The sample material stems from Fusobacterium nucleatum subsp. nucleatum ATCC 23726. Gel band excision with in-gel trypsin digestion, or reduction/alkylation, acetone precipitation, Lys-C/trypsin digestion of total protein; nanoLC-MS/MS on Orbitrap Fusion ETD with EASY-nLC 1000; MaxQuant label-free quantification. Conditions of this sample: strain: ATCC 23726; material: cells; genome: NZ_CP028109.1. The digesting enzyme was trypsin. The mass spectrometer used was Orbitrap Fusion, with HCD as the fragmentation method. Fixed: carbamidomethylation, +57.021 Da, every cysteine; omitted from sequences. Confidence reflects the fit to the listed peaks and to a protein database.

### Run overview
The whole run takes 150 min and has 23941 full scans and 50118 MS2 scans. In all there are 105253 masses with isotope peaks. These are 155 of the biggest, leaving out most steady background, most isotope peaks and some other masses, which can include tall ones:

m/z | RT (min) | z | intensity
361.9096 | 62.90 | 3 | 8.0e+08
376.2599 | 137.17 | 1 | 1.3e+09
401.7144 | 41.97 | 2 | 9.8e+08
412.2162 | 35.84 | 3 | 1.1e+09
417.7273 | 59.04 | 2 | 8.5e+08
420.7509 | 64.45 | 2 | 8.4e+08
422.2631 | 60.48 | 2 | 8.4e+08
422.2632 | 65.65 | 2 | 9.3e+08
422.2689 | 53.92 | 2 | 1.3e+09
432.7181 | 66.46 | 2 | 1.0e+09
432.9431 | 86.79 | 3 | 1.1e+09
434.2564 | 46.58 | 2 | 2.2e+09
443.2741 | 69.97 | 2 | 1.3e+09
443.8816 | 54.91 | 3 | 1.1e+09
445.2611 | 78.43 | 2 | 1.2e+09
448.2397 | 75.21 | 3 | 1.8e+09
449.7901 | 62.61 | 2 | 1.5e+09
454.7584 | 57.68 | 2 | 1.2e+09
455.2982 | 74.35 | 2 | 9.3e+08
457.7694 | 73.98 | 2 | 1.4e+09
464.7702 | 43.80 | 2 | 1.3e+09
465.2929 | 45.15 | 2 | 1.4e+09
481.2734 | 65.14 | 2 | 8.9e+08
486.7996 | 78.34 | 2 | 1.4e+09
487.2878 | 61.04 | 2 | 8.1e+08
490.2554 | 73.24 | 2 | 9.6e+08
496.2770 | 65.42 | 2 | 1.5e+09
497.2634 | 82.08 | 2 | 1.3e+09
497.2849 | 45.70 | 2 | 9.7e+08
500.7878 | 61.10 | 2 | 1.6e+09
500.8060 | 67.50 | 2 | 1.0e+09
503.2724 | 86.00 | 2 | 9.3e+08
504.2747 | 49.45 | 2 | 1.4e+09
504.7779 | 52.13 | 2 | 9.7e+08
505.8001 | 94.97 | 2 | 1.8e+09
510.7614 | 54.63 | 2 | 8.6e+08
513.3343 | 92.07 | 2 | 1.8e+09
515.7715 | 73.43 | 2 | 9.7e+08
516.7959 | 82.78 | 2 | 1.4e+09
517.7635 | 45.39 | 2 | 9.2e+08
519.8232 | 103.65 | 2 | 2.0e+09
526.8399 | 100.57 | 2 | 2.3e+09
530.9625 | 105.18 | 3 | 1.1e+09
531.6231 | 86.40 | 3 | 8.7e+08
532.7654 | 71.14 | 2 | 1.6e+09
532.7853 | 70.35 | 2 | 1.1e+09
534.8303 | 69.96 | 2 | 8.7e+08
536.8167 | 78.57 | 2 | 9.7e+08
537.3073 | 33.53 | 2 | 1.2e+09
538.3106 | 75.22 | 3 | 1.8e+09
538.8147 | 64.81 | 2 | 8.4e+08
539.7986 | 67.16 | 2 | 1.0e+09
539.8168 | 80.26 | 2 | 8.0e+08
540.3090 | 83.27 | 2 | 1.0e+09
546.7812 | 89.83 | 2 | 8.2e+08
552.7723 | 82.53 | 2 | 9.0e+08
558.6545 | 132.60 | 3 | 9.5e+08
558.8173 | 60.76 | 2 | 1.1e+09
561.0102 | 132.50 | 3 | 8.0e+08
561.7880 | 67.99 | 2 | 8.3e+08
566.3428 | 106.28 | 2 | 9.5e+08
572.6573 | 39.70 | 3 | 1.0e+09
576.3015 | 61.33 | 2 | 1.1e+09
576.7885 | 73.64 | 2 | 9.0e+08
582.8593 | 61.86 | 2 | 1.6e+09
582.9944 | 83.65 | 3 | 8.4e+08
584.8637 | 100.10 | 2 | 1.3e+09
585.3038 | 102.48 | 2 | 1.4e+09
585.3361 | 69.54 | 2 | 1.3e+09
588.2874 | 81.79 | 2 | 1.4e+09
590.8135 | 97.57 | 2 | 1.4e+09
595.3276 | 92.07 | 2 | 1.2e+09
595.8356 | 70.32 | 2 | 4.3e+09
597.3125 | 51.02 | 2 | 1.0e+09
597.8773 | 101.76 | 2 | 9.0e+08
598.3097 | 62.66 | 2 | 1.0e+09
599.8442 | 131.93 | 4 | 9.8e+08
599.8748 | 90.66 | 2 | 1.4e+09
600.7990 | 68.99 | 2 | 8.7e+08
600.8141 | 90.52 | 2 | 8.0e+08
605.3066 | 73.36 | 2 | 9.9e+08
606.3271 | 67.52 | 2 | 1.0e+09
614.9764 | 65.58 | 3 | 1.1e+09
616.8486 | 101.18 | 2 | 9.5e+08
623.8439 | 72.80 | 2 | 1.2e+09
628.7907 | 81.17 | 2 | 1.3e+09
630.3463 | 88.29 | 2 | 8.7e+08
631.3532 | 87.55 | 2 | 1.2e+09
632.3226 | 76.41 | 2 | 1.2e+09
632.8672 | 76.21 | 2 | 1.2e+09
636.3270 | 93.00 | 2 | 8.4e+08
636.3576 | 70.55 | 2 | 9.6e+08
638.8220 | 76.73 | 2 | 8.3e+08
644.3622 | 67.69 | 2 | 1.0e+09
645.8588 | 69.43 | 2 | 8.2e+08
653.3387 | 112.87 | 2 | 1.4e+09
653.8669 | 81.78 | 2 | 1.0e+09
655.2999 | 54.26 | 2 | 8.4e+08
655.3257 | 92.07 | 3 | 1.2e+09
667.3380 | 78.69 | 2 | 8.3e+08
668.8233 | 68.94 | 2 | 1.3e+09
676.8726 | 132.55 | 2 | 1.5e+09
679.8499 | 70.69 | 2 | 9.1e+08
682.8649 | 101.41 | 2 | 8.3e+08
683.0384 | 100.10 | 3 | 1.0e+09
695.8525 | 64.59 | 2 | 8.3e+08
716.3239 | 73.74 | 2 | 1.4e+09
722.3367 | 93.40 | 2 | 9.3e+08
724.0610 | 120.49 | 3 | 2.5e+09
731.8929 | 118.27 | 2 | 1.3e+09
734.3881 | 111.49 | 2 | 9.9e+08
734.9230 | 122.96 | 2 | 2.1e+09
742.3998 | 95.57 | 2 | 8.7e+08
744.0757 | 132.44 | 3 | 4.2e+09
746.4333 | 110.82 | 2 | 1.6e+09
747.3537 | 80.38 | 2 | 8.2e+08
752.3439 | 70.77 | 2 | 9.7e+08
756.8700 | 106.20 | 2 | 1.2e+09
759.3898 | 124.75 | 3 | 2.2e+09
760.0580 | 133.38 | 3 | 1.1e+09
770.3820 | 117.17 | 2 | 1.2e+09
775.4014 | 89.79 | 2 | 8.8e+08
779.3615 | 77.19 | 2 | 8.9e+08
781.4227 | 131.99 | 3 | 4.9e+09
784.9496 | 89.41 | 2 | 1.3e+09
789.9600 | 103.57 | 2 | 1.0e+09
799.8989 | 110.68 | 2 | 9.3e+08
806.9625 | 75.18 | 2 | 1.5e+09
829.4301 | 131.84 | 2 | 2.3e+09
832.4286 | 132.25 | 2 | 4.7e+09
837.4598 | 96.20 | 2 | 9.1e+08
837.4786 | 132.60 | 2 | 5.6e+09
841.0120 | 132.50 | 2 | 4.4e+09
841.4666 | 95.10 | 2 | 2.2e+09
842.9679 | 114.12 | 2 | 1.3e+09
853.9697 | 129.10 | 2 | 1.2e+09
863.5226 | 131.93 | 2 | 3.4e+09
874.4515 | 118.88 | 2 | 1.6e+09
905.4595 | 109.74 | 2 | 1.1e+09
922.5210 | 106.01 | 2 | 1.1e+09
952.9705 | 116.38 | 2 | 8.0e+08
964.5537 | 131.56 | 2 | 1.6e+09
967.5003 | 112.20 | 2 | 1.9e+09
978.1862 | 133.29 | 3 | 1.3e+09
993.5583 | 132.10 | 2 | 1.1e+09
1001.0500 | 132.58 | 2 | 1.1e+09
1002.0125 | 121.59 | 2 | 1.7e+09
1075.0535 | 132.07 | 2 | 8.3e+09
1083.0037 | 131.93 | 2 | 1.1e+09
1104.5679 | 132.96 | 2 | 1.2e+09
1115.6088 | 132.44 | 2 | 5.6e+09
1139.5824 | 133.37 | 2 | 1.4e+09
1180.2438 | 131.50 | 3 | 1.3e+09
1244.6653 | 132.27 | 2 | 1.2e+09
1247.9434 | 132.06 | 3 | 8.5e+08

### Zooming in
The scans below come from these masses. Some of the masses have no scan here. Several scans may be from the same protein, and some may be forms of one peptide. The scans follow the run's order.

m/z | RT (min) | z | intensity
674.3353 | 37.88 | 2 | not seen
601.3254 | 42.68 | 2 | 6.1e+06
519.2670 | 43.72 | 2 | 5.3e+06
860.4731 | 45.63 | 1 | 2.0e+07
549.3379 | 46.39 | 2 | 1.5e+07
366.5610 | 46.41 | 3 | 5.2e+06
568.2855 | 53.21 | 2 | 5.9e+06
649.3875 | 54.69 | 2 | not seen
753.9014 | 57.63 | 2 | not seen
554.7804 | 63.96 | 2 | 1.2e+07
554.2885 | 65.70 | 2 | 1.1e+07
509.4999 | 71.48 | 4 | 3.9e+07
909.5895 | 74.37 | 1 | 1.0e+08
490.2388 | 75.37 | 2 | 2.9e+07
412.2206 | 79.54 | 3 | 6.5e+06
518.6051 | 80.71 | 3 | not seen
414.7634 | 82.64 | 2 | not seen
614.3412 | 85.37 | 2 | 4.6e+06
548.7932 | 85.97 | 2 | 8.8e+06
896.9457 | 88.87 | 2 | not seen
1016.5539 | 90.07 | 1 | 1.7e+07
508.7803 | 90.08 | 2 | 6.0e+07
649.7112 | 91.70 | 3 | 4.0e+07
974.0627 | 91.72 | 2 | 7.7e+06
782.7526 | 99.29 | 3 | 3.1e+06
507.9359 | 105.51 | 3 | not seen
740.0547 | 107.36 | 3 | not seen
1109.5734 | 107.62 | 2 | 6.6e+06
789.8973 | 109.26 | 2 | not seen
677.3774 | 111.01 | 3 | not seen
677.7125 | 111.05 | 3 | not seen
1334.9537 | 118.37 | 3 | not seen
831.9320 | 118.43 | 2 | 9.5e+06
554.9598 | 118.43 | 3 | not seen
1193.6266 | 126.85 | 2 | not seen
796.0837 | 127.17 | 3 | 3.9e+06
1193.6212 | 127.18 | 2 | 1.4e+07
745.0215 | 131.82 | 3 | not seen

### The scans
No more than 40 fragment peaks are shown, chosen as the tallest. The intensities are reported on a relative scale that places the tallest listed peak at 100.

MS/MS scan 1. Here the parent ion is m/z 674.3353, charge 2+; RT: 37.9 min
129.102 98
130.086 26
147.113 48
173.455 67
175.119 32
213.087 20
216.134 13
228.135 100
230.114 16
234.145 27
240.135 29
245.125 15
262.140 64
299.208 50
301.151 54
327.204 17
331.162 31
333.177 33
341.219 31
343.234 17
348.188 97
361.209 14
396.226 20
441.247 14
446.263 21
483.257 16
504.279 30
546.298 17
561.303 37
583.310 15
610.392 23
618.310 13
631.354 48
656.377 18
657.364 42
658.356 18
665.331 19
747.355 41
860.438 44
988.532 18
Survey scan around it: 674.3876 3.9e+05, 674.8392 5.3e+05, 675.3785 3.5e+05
Ions assigned: 147.11 (y1), 262.14 (y2), 361.21 (y3), 618.31 (y5), 747.36 (y6), 860.44 (y7), 988.53 (y8), 129.10 (y1-H2O), 130.09 (y1-NH3), 213.09 (b2-H2O), 583.31 (b5-H2O), 665.33 (prec-H2O++)
Ranked matches:
* ETEKIEEQVDK (prob. 99%)

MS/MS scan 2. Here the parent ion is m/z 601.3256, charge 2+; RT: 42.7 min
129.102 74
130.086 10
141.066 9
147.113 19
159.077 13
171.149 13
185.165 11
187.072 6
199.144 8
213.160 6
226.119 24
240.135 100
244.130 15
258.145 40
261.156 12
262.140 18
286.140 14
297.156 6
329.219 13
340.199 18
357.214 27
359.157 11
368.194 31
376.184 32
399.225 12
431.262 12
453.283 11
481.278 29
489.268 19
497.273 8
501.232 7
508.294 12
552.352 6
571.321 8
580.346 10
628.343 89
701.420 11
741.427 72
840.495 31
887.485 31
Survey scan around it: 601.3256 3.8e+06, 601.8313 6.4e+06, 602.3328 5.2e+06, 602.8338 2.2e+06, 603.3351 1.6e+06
Ions assigned: 147.11 (y1), 262.14 (y2), 376.18 (y3), 489.27 (y4), 701.42 (y6), 887.49 (y8), 508.29 (y9++), 187.07 (b2), 501.23 (b5), 129.10 (y1-H2O), 130.09 (y1-NH3), 244.13 (y2-H2O), 359.16 (y3-NH3), 297.16 (b3-H2O), 159.08 (a2), 286.14 (int GEV), 399.23 (int GEVL)
Ranked matches:
* ADKGEVLINDK (prob. 99%)

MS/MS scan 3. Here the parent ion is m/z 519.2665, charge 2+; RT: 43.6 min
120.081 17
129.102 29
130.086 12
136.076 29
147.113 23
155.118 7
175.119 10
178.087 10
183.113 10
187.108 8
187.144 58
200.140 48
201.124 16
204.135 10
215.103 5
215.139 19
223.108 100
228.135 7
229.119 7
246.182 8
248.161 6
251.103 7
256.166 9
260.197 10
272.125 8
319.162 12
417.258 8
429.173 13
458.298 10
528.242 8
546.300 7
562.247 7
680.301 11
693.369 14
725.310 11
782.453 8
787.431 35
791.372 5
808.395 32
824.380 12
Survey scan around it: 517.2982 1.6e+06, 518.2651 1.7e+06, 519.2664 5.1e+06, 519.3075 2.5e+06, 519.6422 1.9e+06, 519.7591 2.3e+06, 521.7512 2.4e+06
Ions assigned: 147.11 (y1), 260.20 (y2), 787.43 (y7), 251.10 (b2), 129.10 (y1-H2O), 130.09 (y1-NH3), 223.11 (a2), 429.17 (int GNQE), 136.08 (immonium Y)
Ranked matches:
* SYGNQEVIK (prob. 90%)
Probably co-isolated: NIDFENRK, charge 2, m/z 518.26; its peaks: 228.14 (b2), 417.26 (y3), 546.30 (y4), 693.37 (y5), 808.40 (y6)

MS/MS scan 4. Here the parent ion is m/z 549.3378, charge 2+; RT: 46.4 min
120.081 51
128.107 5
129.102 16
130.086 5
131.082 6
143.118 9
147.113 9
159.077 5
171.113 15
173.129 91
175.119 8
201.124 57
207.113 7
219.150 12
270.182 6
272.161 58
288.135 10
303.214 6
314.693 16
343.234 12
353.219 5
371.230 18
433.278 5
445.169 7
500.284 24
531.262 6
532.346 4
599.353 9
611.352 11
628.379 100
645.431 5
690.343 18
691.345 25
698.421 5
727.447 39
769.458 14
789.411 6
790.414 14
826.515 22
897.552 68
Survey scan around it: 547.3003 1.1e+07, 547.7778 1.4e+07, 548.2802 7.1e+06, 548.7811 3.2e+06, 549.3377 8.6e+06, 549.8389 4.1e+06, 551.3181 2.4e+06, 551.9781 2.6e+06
Ions assigned: 147.11 (y1), 303.21 (y2), 628.38 (y5), 314.69 (y5++), 727.45 (y6), 826.52 (y7), 897.55 (y8), 201.12 (b2), 272.16 (b3), 371.23 (b4), 129.10 (y1-H2O), 130.09 (y1-NH3), 611.35 (y5-NH3), 353.22 (b4-H2O), 173.13 (a2), 343.23 (a4), 143.12 (int VA-CO), 171.11 (int VA), 270.18 (int VAV)
Ranked matches:
* TVAVVPVERK (prob. 99%)

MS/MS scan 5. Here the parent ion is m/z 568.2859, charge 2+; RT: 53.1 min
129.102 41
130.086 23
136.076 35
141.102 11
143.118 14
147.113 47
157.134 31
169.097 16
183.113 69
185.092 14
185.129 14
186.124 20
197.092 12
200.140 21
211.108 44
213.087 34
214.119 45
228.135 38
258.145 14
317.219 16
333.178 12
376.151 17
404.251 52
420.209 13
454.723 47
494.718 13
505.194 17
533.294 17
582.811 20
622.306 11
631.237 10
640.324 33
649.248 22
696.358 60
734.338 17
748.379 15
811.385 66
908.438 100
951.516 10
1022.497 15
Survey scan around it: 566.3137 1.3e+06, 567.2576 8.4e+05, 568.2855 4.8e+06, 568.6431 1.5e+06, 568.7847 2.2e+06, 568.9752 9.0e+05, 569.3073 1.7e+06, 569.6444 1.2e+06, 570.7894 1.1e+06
Ions assigned: 147.11 (y1), 317.22 (y3), 404.25 (y4), 533.29 (y5), 696.36 (y6), 811.39 (y7), 908.44 (y8), 454.72 (y8++), 228.14 (b2), 129.10 (y1-H2O), 130.09 (y1-NH3), 258.15 (y5-H2O++), 211.11 (b2-NH3), 200.14 (a2), 185.09 (int PD-CO), 213.09 (int PD), 376.15 (int PDY), 505.19 (int PDYE), 649.25 (int PDYESG), 136.08 (immonium Y)
Ranked matches:
* LNPDYESGIK (prob. 99%)

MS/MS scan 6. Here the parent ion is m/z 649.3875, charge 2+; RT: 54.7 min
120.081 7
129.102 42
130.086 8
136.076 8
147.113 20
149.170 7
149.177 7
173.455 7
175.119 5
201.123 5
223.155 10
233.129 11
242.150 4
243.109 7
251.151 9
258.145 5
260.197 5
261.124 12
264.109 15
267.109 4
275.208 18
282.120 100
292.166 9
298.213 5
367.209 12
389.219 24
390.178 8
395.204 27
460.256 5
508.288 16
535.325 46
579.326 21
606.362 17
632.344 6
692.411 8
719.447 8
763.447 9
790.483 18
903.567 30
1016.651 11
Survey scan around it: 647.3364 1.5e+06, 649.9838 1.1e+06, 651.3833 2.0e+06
Ions assigned: 147.11 (y1), 275.21 (y2), 535.33 (y4), 606.36 (y5), 719.45 (y6), 790.48 (y7), 903.57 (y8), 1016.65 (y9), 282.12 (b3), 395.20 (b4), 508.29 (b5), 579.33 (b6), 692.41 (b7), 763.45 (b8), 129.10 (y1-H2O), 130.09 (y1-NH3), 264.11 (b3-H2O), 367.21 (a4), 223.16 (int HI-CO), 233.13 (int PY-CO), 251.15 (int HI), 261.12 (int PY), 292.17 (int YK), 298.21 (int ILA), 389.22 (int PYK), 460.26 (int APYK), 136.08 (immonium Y)
Ranked matches:
* SGHILAIAPYKK (prob. 99%)

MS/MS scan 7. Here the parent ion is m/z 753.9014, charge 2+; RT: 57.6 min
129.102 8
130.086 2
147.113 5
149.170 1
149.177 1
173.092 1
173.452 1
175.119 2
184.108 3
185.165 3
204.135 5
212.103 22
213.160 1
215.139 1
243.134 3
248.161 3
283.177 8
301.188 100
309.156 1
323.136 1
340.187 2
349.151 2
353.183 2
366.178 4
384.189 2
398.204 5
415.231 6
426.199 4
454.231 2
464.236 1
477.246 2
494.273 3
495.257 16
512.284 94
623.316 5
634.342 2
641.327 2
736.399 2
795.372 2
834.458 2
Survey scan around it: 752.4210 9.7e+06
Ions assigned: 147.11 (y1), 248.16 (y2), 464.24 (y4), 634.34 (y6), 834.46 (y8), 129.10 (y1-H2O), 130.09 (y1-NH3)
Ranked matches:
* KVQGCVSIGLTDTK isolated at M+1 (prob. 70%)
* KVQ(deam)GCVSIGLTDTK (prob. 10%)
Either deamidation, or the instrument picked a heavier isotope.

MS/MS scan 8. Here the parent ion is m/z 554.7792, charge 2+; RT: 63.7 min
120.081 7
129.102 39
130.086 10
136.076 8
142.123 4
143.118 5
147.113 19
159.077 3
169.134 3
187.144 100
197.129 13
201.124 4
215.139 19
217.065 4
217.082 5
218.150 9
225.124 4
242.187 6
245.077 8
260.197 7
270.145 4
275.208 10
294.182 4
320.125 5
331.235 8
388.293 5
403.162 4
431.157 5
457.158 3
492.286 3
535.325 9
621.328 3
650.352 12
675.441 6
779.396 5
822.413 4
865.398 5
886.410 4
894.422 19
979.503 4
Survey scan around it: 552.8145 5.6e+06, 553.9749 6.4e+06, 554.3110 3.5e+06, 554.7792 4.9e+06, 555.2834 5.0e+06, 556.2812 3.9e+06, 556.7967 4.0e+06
Ions assigned: 147.11 (y1), 218.15 (y2), 331.24 (y3), 535.33 (y5), 650.35 (y6), 779.40 (y7), 894.42 (y8), 215.14 (b2), 129.10 (y1-H2O), 130.09 (y1-NH3), 201.12 (y2-NH3), 197.13 (b2-H2O), 187.14 (a2), 217.08 (int DE-CO), 245.08 (int DE), 320.13 (int N(deam)GF), 120.08 (immonium F)
Ranked matches:
* TIDEN(deam)GFLAK (prob. 99%)

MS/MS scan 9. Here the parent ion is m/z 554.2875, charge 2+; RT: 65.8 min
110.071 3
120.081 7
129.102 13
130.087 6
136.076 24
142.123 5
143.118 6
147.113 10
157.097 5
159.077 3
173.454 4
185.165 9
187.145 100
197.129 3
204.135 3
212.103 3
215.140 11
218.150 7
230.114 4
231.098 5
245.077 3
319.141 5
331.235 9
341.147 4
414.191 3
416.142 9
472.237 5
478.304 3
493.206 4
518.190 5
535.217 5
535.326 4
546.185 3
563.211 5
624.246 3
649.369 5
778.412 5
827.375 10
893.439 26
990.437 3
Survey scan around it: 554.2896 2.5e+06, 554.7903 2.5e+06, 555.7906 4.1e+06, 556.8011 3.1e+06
Against scan 8, this peptide measures about 0.98 Da lighter. Recurring here: scan 8's b2, y1, y2, y3 and y5. Moved by the same mass: that scan's y6 to 649.37, y7 to 778.41, y8 to 893.44.
Ions assigned: 147.11 (y1), 218.15 (y2), 331.24 (y3), 478.30 (y4), 535.33 (y5), 649.37 (y6), 778.41 (y7), 893.44 (y8), 215.14 (b2), 129.10 (y1-H2O), 130.09 (y1-NH3), 197.13 (b2-H2O), 187.15 (a2), 245.08 (int DE), 319.14 (int NGF), 416.14 (int DENG), 120.08 (immonium F)
Ranked matches:
* TIDENGFLAK (prob. 99%)

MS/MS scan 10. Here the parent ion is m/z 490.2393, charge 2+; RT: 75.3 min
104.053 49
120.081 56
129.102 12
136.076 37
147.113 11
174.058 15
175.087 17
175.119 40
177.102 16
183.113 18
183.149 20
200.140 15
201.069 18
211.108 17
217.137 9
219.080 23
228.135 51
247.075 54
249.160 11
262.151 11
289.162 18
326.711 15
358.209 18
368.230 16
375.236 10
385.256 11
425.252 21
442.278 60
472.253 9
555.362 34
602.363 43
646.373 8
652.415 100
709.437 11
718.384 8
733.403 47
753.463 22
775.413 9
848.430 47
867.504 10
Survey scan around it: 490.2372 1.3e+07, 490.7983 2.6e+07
Ions assigned: 175.12 (y1), 262.15 (y2), 375.24 (y3), 602.36 (y5), 733.40 (y6), 848.43 (y7), 247.08 (b2), 358.21 (y3-NH3), 472.25 (y4-NH3), 219.08 (a2), 104.05 (immonium M)
Ranked matches:
* MDMLNLSR (prob. 99%)
Probably co-isolated: LNTPIGPLR, charge 2, m/z 490.80; its peaks: 228.14 (b2), 385.26 (y3), 442.28 (y4), 555.36 (y5), 652.42 (y6), 753.46 (y7), 867.50 (y8)

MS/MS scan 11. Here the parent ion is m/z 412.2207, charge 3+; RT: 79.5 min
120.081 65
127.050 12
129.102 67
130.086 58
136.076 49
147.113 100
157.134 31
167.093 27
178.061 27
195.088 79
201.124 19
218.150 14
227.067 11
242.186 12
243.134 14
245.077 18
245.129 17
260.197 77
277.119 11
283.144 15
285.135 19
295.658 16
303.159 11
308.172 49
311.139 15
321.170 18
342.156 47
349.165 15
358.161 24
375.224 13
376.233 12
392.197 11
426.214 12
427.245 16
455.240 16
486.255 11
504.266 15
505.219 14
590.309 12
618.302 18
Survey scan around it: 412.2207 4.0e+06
Ions assigned: 147.11 (y1), 260.20 (y2), 375.22 (y3), 504.27 (y4), 308.17 (b3), 455.24 (b4), 618.30 (b5), 129.10 (y1-H2O), 130.09 (y1-NH3), 242.19 (y2-H2O), 486.26 (y4-H2O), 427.25 (a4), 590.31 (a5), 167.09 (int GH-CO), 195.09 (int GH), 227.07 (int ED-H2O), 243.13 (int LE), 245.08 (int ED), 283.14 (int FY-CO), 285.14 (int HF), 311.14 (int FY), 342.16 (int GHF), 358.16 (int LED), 505.22 (int GHFY), 120.08 (immonium F), 136.08 (immonium Y)
Ranked matches:
* LGHFYLEDIK (prob. 99%)

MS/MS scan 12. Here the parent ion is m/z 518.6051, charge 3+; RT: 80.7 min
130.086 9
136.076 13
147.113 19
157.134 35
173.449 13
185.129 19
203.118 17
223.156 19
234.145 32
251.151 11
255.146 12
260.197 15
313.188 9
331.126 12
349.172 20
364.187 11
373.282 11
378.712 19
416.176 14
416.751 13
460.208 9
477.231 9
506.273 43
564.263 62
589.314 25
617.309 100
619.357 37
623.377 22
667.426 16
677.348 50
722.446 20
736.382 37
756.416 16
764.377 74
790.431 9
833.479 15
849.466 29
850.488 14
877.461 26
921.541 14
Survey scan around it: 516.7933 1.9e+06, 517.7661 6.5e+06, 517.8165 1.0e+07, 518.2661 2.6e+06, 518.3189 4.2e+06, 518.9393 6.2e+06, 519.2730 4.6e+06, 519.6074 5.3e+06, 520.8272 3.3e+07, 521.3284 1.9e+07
Ions assigned: 147.11 (y1), 234.15 (y2), 349.17 (y3), 477.23 (y4), 564.26 (y5), 677.35 (y6), 790.43 (y7), 617.31 (b5), 764.38 (b6), 877.46 (b7), 130.09 (y1-NH3), 460.21 (y4-NH3), 589.31 (a5), 736.38 (a6), 849.47 (a7), 331.13 (int SQD)
Ranked matches:
* RLMSEFLLSQDSK (prob. 99%)
Probably co-isolated: FMHISFPR, charge 2, m/z 517.77; its peaks: 416.18 (b3), 506.27 (y4), 619.36 (y5), 756.42 (y6)

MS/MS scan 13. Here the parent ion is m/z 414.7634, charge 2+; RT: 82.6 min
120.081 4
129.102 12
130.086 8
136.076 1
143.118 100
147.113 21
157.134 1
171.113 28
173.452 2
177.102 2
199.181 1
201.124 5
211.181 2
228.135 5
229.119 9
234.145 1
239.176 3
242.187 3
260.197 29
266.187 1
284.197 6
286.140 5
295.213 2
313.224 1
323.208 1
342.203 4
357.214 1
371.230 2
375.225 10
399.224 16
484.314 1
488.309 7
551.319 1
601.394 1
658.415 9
Ions assigned: 147.11 (y1), 260.20 (y2), 375.23 (y3), 488.31 (y4), 601.39 (y5), 658.42 (y6), 171.11 (b2), 228.14 (b3), 129.10 (y1-H2O), 130.09 (y1-NH3), 242.19 (y2-H2O), 357.21 (y3-H2O), 323.21 (b4-H2O), 551.32 (b6-H2O), 143.12 (a2), 201.12 (int ID-CO), 229.12 (int ID), 284.20 (int LGI), 342.20 (int IID), 399.22 (int GIID)
Ranked matches:
* GLGIIDIK (prob. 99%)

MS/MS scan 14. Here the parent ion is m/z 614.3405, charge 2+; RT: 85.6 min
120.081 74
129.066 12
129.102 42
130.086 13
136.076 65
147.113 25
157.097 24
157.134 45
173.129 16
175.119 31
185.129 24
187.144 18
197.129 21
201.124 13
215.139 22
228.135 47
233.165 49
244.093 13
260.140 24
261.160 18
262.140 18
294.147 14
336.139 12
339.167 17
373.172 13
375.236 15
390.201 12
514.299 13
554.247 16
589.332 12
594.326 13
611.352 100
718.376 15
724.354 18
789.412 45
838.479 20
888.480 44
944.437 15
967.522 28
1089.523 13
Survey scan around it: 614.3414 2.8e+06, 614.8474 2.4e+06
Ions assigned: 175.12 (y1), 514.30 (y4), 611.35 (y5), 838.48 (y7), 967.52 (y8), 261.16 (b2), 390.20 (b3), 594.33 (y5-NH3), 233.17 (a2), 120.08 (immonium F)
Ranked matches:
* FLENLPPIER (prob. 99%)
Probably co-isolated: GVAIVAEVDLSR, charge 2, m/z 614.85; its peaks: 157.10 (b2), 228.14 (b3), 375.24 (y3), 589.33 (y5), 718.38 (y6), 789.41 (y7), 888.48 (y8)

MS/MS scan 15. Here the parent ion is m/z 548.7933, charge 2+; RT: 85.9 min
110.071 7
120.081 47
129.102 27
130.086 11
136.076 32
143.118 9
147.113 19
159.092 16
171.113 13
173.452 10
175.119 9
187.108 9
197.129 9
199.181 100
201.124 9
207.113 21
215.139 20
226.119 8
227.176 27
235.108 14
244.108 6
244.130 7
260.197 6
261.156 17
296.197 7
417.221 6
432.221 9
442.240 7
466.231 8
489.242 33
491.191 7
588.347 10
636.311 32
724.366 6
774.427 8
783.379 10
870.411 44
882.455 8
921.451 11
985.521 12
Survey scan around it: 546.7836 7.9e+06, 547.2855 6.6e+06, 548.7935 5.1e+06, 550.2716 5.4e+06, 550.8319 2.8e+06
Ions assigned: 147.11 (y1), 261.16 (y2), 432.22 (y4), 489.24 (y5), 636.31 (y6), 783.38 (y7), 870.41 (y8), 227.18 (b2), 129.10 (y1-H2O), 130.09 (y1-NH3), 244.13 (y2-NH3), 296.20 (b3-H2O), 199.18 (a2), 201.12 (int IS), 207.11 (int SF-CO), 235.11 (int SF), 120.08 (immonium F)
Ranked matches:
* LISFFGGNNK (prob. 85%)
* IISFFGGNNK (prob. 15%)
Leucine and isoleucine cannot be told apart here.

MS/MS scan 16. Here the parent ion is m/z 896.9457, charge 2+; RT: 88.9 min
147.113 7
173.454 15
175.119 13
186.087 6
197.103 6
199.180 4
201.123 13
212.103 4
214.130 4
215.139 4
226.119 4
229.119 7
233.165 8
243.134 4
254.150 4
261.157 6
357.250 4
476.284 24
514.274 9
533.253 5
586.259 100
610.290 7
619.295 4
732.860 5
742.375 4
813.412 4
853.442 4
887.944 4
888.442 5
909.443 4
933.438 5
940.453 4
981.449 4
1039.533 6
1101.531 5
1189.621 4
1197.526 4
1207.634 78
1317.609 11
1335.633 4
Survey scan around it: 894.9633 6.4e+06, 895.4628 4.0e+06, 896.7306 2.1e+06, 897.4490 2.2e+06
Ions assigned: 175.12 (y1), 476.28 (y4), 853.44 (y7), 1207.63 (y11), 214.13 (b2), 586.26 (b6), 940.45 (b10), 1317.61 (b13), 1189.62 (y11-H2O), 197.10 (b2-NH3), 887.94 (prec-H2O++), 201.12 (int LS), 215.14 (int TL), 888.44 (prec-H2O++ M+1)
Ranked matches:
* GREGADPASVVYDTLSR (prob. 90%)

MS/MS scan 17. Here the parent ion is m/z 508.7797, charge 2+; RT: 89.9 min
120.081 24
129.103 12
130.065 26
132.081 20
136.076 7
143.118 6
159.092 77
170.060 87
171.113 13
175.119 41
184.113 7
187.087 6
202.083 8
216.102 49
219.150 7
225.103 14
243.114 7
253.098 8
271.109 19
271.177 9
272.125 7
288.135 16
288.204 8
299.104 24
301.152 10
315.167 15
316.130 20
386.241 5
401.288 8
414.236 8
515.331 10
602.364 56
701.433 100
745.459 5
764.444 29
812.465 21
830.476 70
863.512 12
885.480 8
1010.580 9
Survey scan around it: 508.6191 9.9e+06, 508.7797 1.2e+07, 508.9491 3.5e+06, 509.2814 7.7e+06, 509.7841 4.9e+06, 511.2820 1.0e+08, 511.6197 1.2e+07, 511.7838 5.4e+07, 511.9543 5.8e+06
Ions assigned: 175.12 (y1), 288.20 (y2), 401.29 (y3), 515.33 (y4), 602.36 (y5), 701.43 (y6), 830.48 (y7), 316.13 (b2), 271.18 (y2-NH3), 812.47 (y7-H2O), 288.14 (a2), 202.08 (int SN), 301.15 (int VSN), 315.17 (int SNL), 414.24 (int VSNL), 159.09 (immonium W)
Ranked matches:
* WEVSNLIR (prob. 99%)

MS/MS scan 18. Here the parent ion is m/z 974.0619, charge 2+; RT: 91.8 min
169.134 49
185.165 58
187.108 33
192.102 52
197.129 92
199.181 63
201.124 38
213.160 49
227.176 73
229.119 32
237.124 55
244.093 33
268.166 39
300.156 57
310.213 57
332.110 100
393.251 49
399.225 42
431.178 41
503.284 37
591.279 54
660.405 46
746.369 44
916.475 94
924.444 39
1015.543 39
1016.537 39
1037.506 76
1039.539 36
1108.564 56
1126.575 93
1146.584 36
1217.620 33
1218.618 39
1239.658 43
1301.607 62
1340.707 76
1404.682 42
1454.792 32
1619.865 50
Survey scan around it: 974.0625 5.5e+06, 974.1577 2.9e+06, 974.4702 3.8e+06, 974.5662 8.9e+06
Ions assigned: 660.41 (y6), 1039.54 (y9), 1126.58 (y10), 1239.66 (y11), 1340.71 (y12), 227.18 (b2), 1108.56 (y10-H2O), 199.18 (a2), 268.17 (int APV), 310.21 (int PVI)
Ranked matches:
* IIAPVITISYTDTGINKK (prob. 90%)

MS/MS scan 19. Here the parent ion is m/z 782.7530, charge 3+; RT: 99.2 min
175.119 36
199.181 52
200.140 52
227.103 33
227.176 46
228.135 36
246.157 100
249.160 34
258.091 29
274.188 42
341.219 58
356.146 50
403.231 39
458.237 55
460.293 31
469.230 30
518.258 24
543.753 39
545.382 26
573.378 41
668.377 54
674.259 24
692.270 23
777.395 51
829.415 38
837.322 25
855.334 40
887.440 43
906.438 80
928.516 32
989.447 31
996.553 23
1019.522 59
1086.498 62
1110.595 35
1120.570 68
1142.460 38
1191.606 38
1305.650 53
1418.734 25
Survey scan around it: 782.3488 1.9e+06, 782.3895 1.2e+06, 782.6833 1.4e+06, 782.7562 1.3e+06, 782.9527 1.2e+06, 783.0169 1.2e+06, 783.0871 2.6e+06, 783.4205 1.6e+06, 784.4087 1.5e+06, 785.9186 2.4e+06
Ions assigned: 175.12 (y1), 274.19 (y2), 403.23 (y3), 518.26 (y4), 777.40 (y6), 906.44 (y7), 1019.52 (y8), 1120.57 (y9), 1191.61 (y10), 1305.65 (y11), 1418.73 (y12), 887.44 (y15++), 460.29 (b4), 573.38 (b5), 928.52 (b8), 545.38 (a5), 356.15 (int PEE), 469.23 (int LPEE)
Ranked matches:
* KFAILPEELNATIEMKDEVR (prob. 99%)

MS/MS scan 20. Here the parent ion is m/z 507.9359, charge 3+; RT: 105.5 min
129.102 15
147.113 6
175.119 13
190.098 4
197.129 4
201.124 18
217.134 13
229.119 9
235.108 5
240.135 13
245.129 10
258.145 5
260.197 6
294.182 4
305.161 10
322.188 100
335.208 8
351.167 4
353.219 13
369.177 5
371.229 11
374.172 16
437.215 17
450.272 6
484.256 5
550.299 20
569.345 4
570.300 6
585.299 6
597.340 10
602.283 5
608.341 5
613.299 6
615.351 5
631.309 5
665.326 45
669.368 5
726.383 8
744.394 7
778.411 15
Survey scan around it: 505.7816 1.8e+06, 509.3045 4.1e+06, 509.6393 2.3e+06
Ions assigned: 175.12 (y1), 322.19 (y2), 437.22 (y3), 550.30 (y4), 665.33 (y5), 778.41 (y6), 258.15 (b2), 371.23 (b3), 615.35 (b5), 744.39 (b6), 305.16 (y2-NH3), 240.14 (b2-H2O), 353.22 (b3-H2O), 450.27 (b4-H2O), 597.34 (b5-H2O), 726.38 (b6-H2O), 201.12 (int ID-CO), 217.13 (int PF-CO), 229.12 (int ID), 245.13 (int PF), 374.17 (int PFE), 602.28 (int PFEID)
Ranked matches:
* EKIPFEIDIDFR (prob. 99%)

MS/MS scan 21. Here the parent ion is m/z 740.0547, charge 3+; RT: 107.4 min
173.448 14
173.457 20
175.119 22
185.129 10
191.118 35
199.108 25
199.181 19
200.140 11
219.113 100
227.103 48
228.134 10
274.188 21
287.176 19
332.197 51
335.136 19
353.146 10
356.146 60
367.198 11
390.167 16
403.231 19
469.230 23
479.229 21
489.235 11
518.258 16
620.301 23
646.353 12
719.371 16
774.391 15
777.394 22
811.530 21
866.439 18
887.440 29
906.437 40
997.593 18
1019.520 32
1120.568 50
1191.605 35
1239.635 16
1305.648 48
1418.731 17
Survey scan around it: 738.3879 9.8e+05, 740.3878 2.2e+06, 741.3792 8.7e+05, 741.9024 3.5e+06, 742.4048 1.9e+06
Against scan 19, this peptide measures about 128.09 Da lighter. Shared peaks include scan 19's y6, y7, y8, y9, y10, y11, y12 and y15++. Moved by the same mass: scan 19's b4 to 332.20 (b3 here).
Ions assigned: 175.12 (y1), 274.19 (y2), 403.23 (y3), 518.26 (y4), 646.35 (y5), 777.39 (y6), 906.44 (y7), 1019.52 (y8), 1120.57 (y9), 1191.61 (y10), 1305.65 (y11), 1418.73 (y12), 774.39 (y13++), 887.44 (y15++), 219.11 (b2), 332.20 (b3), 191.12 (a2), 185.13 (int AI), 199.11 (int PE-CO), 200.14 (int LN-CO), 227.10 (int PE), 228.13 (int LN), 356.15 (int PEE), 469.23 (int LPEE)
Ranked matches:
* FAILPEELNATIEMKDEVR (prob. 99%)

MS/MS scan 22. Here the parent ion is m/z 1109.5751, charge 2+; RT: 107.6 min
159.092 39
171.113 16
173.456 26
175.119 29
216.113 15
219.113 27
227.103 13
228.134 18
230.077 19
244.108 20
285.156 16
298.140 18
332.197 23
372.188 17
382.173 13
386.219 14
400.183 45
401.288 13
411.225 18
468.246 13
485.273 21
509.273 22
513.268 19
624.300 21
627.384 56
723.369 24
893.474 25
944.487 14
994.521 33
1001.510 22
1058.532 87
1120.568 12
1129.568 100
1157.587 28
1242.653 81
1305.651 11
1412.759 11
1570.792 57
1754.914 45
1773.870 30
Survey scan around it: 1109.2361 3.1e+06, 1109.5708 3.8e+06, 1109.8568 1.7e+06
Same neutral mass as scan 21, in a different charge state and at about the same time. Recurring here: scan 21's b2, b3, y1, y9 and y11.
Ions assigned: 175.12 (y1), 1120.57 (y9), 1305.65 (y11), 1773.87 (y15), 219.11 (b2), 332.20 (b3), 1001.51 (y8-H2O)
Ranked matches:
* FAILPEELNATIEMKDEVR (prob. 90%)

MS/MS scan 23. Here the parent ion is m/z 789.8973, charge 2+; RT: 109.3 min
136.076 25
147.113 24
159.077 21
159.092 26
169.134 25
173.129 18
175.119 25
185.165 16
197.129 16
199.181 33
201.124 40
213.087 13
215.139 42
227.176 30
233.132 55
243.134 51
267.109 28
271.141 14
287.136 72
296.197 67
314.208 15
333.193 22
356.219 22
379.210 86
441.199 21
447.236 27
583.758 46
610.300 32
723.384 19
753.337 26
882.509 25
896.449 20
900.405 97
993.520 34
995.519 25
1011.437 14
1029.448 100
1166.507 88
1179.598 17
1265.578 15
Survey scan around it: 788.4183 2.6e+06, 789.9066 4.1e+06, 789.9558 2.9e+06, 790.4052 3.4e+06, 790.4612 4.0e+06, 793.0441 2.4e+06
Ions assigned: 175.12 (y1), 379.21 (y3), 753.34 (y6), 900.41 (y7), 1029.45 (y8), 1166.51 (y9), 583.76 (y9++), 1265.58 (y10), 201.12 (b2), 314.21 (b3), 1011.44 (y8-H2O), 296.20 (b3-H2O), 173.13 (a2), 267.11 (int HE)
Ranked matches:
* LSLVHEFMQDFGR (prob. 90%)

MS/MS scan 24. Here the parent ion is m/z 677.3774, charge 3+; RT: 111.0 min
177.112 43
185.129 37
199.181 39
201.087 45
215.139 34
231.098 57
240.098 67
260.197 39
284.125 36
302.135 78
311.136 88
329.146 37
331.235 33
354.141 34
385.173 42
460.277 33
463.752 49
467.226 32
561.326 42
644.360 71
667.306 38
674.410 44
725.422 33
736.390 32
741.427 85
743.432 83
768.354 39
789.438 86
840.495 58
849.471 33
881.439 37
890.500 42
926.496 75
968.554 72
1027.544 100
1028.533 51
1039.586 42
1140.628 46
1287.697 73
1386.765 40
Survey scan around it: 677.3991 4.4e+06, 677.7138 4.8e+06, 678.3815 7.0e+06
Ions assigned: 260.20 (y2), 331.24 (y3), 460.28 (y4), 561.33 (y5), 674.41 (y6), 789.44 (y7), 926.50 (y8), 463.75 (y8++), 1027.54 (y9), 1140.63 (y10), 1287.70 (y11), 1386.77 (y12), 644.36 (b6), 743.43 (b7), 890.50 (b8), 741.43 (y13-H2O++), 725.42 (b7-H2O), 185.13 (int AL), 201.09 (int EA), 215.14 (int TI), 231.10 (int TE), 284.13 (int TEA-H2O), 302.14 (int TEA), 354.14 (int THD), 467.23 (int ITHD)
Ranked matches:
* KTEATIVFITHDITEALK (prob. 99%)

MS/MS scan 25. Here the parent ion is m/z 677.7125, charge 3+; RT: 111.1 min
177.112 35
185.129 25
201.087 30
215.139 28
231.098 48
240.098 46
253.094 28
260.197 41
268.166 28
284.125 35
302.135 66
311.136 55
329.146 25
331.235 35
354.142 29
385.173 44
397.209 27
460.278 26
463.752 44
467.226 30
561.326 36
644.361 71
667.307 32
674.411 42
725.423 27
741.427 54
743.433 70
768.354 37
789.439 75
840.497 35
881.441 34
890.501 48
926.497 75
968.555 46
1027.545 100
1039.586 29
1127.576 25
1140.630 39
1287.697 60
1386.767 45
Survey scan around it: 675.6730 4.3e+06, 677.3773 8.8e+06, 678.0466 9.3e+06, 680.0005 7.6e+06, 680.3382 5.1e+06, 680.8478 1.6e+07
Ions assigned: 260.20 (y2), 331.24 (y3), 460.28 (y4), 561.33 (y5), 674.41 (y6), 789.44 (y7), 926.50 (y8), 463.75 (y8++), 1027.55 (y9), 1140.63 (y10), 1287.70 (y11), 1386.77 (y12), 644.36 (b6), 743.43 (b7), 890.50 (b8), 741.43 (y13-H2O++), 725.42 (b7-H2O), 185.13 (int AL), 201.09 (int EA), 215.14 (int TI), 231.10 (int TE), 253.09 (int HD), 284.13 (int TEA-H2O), 302.14 (int TEA), 354.14 (int THD), 467.23 (int ITHD)
Ranked matches:
* KTEATIVFITHDITEALK isolated at M+1 (prob. 99%)

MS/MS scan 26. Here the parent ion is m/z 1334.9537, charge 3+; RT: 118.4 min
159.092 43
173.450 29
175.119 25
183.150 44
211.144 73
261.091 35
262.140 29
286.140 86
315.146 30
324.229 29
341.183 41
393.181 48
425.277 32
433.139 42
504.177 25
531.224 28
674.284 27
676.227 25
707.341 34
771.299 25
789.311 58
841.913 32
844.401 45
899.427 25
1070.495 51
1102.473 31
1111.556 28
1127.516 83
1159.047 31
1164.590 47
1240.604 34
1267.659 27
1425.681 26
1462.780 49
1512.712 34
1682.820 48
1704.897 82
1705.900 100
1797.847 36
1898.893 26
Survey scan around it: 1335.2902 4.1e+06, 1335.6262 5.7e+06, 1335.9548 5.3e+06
Ions assigned: 262.14 (y2), 393.18 (y3), 707.34 (y6), 844.40 (y7), 1070.50 (y9), 1127.52 (y10), 1240.60 (y11), 1425.68 (y13), 1512.71 (y14), 1682.82 (y16), 841.91 (y16++), 1797.85 (y17), 899.43 (y17++), 1898.89 (y18), 1111.56 (y21++), 286.14 (b3), 674.28 (b6), 789.31 (b7), 1102.47 (b10), 771.30 (b7-H2O), 183.15 (int PL-CO), 211.14 (int PL), 261.09 (int ME), 324.23 (int PLI), 425.28 (int TPLI), 433.14 (int GDME), 504.18 (int DMEQ)
Ranked matches:
* IGDMEQDLEAMSGTMATPLITN(deam)GISGQLGPEHNSIMDK (prob. 90%)

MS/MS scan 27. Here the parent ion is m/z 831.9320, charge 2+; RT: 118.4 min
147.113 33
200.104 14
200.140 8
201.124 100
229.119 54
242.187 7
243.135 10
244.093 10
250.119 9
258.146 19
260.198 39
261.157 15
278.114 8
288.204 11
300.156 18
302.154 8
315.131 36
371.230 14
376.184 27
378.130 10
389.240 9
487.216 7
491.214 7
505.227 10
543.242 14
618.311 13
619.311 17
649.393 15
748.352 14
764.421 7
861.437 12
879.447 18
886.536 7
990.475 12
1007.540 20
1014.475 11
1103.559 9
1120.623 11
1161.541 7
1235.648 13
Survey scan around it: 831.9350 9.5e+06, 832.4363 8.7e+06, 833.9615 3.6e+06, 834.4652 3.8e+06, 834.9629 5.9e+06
Ions assigned: 147.11 (y1), 260.20 (y2), 389.24 (y3), 649.39 (y5), 764.42 (y6), 879.45 (y7), 1007.54 (y8), 1120.62 (y9), 1235.65 (y10), 229.12 (b2), 300.16 (b3), 543.24 (b5), 1014.48 (b9), 1161.54 (b10), 242.19 (y2-H2O), 371.23 (y3-H2O), 861.44 (y7-H2O), 201.12 (a2), 200.10 (int AQ), 243.14 (int LE), 244.09 (int QD), 315.13 (int AQD), 378.13 (int DDF), 491.21 (int DDFL), 505.23 (int DFLE)
Ranked matches:
* DIAQDIKDDFLELK (prob. 99%)

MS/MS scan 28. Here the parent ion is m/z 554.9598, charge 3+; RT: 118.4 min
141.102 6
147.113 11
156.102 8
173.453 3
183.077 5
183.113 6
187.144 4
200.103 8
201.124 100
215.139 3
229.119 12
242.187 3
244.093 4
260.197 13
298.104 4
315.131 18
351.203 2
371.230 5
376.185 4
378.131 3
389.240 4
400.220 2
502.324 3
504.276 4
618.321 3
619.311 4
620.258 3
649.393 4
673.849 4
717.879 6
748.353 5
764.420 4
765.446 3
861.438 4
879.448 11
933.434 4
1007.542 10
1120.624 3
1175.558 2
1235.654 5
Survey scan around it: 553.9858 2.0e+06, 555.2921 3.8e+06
Same neutral mass as scan 27, at another charge and at about the same time. The peaks in common include scan 27's y2, y3, y5, y6, y7, y8, y9 and y10.
Ions assigned: 147.11 (y1), 260.20 (y2), 389.24 (y3), 502.32 (y4), 649.39 (y5), 764.42 (y6), 879.45 (y7), 1007.54 (y8), 504.28 (y8++), 1120.62 (y9), 1235.65 (y10), 717.88 (y12++), 229.12 (b2), 242.19 (y2-H2O), 371.23 (y3-H2O), 861.44 (y7-H2O), 673.85 (y11-NH3++), 201.12 (a2), 200.10 (int AQ), 244.09 (int QD), 315.13 (int AQD), 376.19 (int DFL), 378.13 (int DDF)
Ranked matches:
* DIAQDIKDDFLELK (prob. 99%)

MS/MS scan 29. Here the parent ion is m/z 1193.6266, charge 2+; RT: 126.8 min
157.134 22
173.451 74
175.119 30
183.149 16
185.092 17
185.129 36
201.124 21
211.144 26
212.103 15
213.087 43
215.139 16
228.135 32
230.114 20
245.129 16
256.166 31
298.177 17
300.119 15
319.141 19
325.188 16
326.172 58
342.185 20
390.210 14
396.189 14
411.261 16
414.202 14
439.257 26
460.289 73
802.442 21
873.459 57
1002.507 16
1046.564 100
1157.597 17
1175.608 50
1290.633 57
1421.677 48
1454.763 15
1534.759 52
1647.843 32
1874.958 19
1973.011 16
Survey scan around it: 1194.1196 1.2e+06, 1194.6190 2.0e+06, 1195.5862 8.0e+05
Ions assigned: 175.12 (y1), 460.29 (y4), 802.44 (y8), 1046.56 (y10), 1175.61 (y11), 1290.63 (y12), 1421.68 (y13), 1534.76 (y14), 1647.84 (y15), 1973.01 (y18), 185.13 (b2), 256.17 (b3), 1157.60 (y11-H2O), 157.13 (a2), 185.09 (int SP), 212.10 (int AAS-H2O), 213.09 (int PD), 215.14 (int IT), 228.14 (int GAV), 230.11 (int AAS), 245.13 (int PF), 300.12 (int SPD), 326.17 (int PDI), 439.26 (int PDII)
Ranked matches:
* ALAASPDIILMDEPFGAVDAITR (prob. 98%)

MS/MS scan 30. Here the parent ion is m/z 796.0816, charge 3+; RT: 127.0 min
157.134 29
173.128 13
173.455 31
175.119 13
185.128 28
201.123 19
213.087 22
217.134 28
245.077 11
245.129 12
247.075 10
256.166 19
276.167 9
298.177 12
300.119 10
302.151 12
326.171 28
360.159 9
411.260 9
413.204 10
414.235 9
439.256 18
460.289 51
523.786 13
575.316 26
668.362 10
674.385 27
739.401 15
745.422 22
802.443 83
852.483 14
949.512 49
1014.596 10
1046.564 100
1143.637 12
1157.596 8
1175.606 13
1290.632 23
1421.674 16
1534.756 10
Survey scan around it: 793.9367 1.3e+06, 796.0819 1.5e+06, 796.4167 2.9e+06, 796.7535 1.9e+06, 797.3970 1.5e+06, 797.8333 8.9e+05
The same neutral mass as scan 29, at another charge and at about the same time. Recurring here: that scan's y1, y4, y8, y10, y11, y12, y13 and y14.
Ions assigned: 175.12 (y1), 276.17 (y2), 460.29 (y4), 575.32 (y5), 674.39 (y6), 745.42 (y7), 802.44 (y8), 949.51 (y9), 1046.56 (y10), 523.79 (y10++), 1175.61 (y11), 1290.63 (y12), 1421.67 (y13), 1534.76 (y14), 185.13 (b2), 256.17 (b3), 414.24 (b5), 739.40 (b8), 852.48 (b9), 1157.60 (y11-H2O), 157.13 (a2), 213.09 (int PD), 217.13 (int PF-CO), 245.08 (int DE), 245.13 (int PF), 247.08 (int MD), 300.12 (int SPD), 302.15 (int PFG), 326.17 (int PDI), 360.16 (int LMD), 413.20 (int SPDI), 439.26 (int PDII)
Ranked matches:
* ALAASPDIILMDEPFGAVDAITR (prob. 99%)

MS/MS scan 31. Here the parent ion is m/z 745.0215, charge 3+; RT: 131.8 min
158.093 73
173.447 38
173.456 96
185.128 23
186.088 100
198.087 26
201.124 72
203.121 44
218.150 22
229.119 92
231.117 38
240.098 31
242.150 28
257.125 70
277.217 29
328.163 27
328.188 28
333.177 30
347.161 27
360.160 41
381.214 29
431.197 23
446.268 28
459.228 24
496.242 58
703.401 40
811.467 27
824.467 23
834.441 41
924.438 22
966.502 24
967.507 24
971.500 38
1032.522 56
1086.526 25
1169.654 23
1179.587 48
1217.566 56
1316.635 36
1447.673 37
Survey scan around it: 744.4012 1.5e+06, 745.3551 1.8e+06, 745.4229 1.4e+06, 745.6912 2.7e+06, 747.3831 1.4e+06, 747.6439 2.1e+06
Ions assigned: 333.18 (y3), 703.40 (y7), 834.44 (y8), 971.50 (y9), 1086.53 (y10), 1217.57 (y11), 1316.64 (y12), 1447.67 (y13), 186.09 (b2), 257.13 (b3), 328.16 (b4), 240.10 (b3-NH3), 158.09 (a2), 328.19 (int VEV), 360.16 (int MVE), 431.20 (int AMVE), 459.23 (int MVEV)
Ranked matches:
* NAAAMVEVMVMDHMSGLLGEK (prob. 99%)

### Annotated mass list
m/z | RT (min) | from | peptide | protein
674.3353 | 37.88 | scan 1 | ETEKIEEQVDK | ftsY
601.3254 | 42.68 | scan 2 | ADKGEVLINDK | ABC transporter, ATP-binding protein (D5RDH9)
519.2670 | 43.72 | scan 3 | SYGNQEVIK | ABC transporter, ATP-binding protein (D5RDH9)
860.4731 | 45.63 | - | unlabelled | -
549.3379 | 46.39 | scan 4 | TVAVVPVERK | Inner membrane protein CreD (D5RDF2)
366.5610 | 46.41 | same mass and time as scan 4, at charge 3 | TVAVVPVERK | Inner membrane protein CreD (D5RDF2)
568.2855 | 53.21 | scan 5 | LNPDYESGIK | Uncharacterized protein (D5RBD3)
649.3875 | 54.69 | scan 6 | SGHILAIAPYKK | hprK
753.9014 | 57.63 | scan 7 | KVQGCVSIGLTDTK isolated at M+1 (uncertain) | Inner membrane protein CreD (D5RDF2), if the peptide is right
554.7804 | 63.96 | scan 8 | TIDEN(deam)GFLAK | Inner membrane protein CreD (D5RDF2)
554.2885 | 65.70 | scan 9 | TIDENGFLAK | Inner membrane protein CreD (D5RDF2)
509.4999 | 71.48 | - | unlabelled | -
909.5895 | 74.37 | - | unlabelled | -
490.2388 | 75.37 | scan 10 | MDMLNLSR | ABC transporter, ATP-binding protein (D5RDH9)
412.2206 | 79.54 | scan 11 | LGHFYLEDIK | hprK
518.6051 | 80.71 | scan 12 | RLMSEFLLSQDSK | ftsY
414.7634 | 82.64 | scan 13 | GLGIIDIK | hprK
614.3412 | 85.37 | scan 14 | FLENLPPIER | hprK
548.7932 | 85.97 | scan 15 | LISFFGGNNK | Uncharacterized protein (D5RBD3)
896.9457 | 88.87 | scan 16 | GREGADPASVVYDTLSR | ftsY
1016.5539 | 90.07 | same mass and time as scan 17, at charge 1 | WEVSNLIR | Inner membrane protein CreD (D5RDF2)
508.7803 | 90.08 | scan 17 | WEVSNLIR | Inner membrane protein CreD (D5RDF2)
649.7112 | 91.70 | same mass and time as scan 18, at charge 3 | IIAPVITISYTDTGINKK | Inner membrane protein CreD (D5RDF2)
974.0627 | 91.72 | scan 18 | IIAPVITISYTDTGINKK | Inner membrane protein CreD (D5RDF2)
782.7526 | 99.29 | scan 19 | KFAILPEELNATIEMKDEVR | Inner membrane protein CreD (D5RDF2)
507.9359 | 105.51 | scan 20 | EKIPFEIDIDFR | Inner membrane protein CreD (D5RDF2)
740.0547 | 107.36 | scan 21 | FAILPEELNATIEMKDEVR | Inner membrane protein CreD (D5RDF2)
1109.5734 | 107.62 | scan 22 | FAILPEELNATIEMKDEVR | Inner membrane protein CreD (D5RDF2)
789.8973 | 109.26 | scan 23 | LSLVHEFMQDFGR | Uncharacterized protein (D5RBD3)
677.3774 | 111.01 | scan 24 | KTEATIVFITHDITEALK | ABC transporter, ATP-binding protein (D5RDH9)
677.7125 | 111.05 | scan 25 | KTEATIVFITHDITEALK isolated at M+1 | ABC transporter, ATP-binding protein (D5RDH9)
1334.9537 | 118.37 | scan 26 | IGDMEQDLEAMSGTMATPLITN(deam)GISGQLGPEHNSIMDK | Inner membrane protein CreD (D5RDF2)
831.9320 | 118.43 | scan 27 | DIAQDIKDDFLELK | Uncharacterized protein (D5RBD3)
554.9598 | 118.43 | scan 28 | DIAQDIKDDFLELK | Uncharacterized protein (D5RBD3)
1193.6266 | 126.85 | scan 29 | ALAASPDIILMDEPFGAVDAITR | ABC transporter, ATP-binding protein (D5RDH9)
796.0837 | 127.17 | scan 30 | ALAASPDIILMDEPFGAVDAITR | ABC transporter, ATP-binding protein (D5RDH9)
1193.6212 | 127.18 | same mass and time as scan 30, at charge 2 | ALAASPDIILMDEPFGAVDAITR | ABC transporter, ATP-binding protein (D5RDH9)
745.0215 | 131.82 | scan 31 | NAAAMVEVMVMDHMSGLLGEK | hprK

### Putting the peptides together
- Scans 1, 12 and 16: 3 peptides of Signal recognition particle receptor FtsY (ftsY, D5RCM6). These scans cover residues 12-22, 112-124 and 193-209 of its 333 residues.
- Scans 2, 3, 10, 24, 25, 29 and 30: 5 peptides of ABC transporter, ATP-binding protein (HMPREF0397_1264, D5RDH9). These scans cover residues 10-18, 53-63, 118-125, 148-170 and 183-200 of its 240 residues.
- Scans 4, 8, 9, 17, 18, 19, 20, 21, 22 and 26: 8 peptides of Inner membrane protein CreD (HMPREF0397_1237, D5RDF2). These scans cover residues 67-84, 92-120, 173-222 and 258-275 of its 472 residues. Scan 7 may belong here too.
- Scans 5, 15, 23, 27 and 28: 4 peptides of Uncharacterized protein (HMPREF0397_0518, D5RBD3). These scans cover residues 64-73, 77-103 and 180-189 of its 195 residues.
- Scans 6, 11, 13, 14 and 31: 5 peptides of Putative HPr kinase/phosphorylase (hprK, Q8R5N8). These scans cover residues 203-212, 388-397, 431-442, 531-538 and 595-615 of its 615 residues.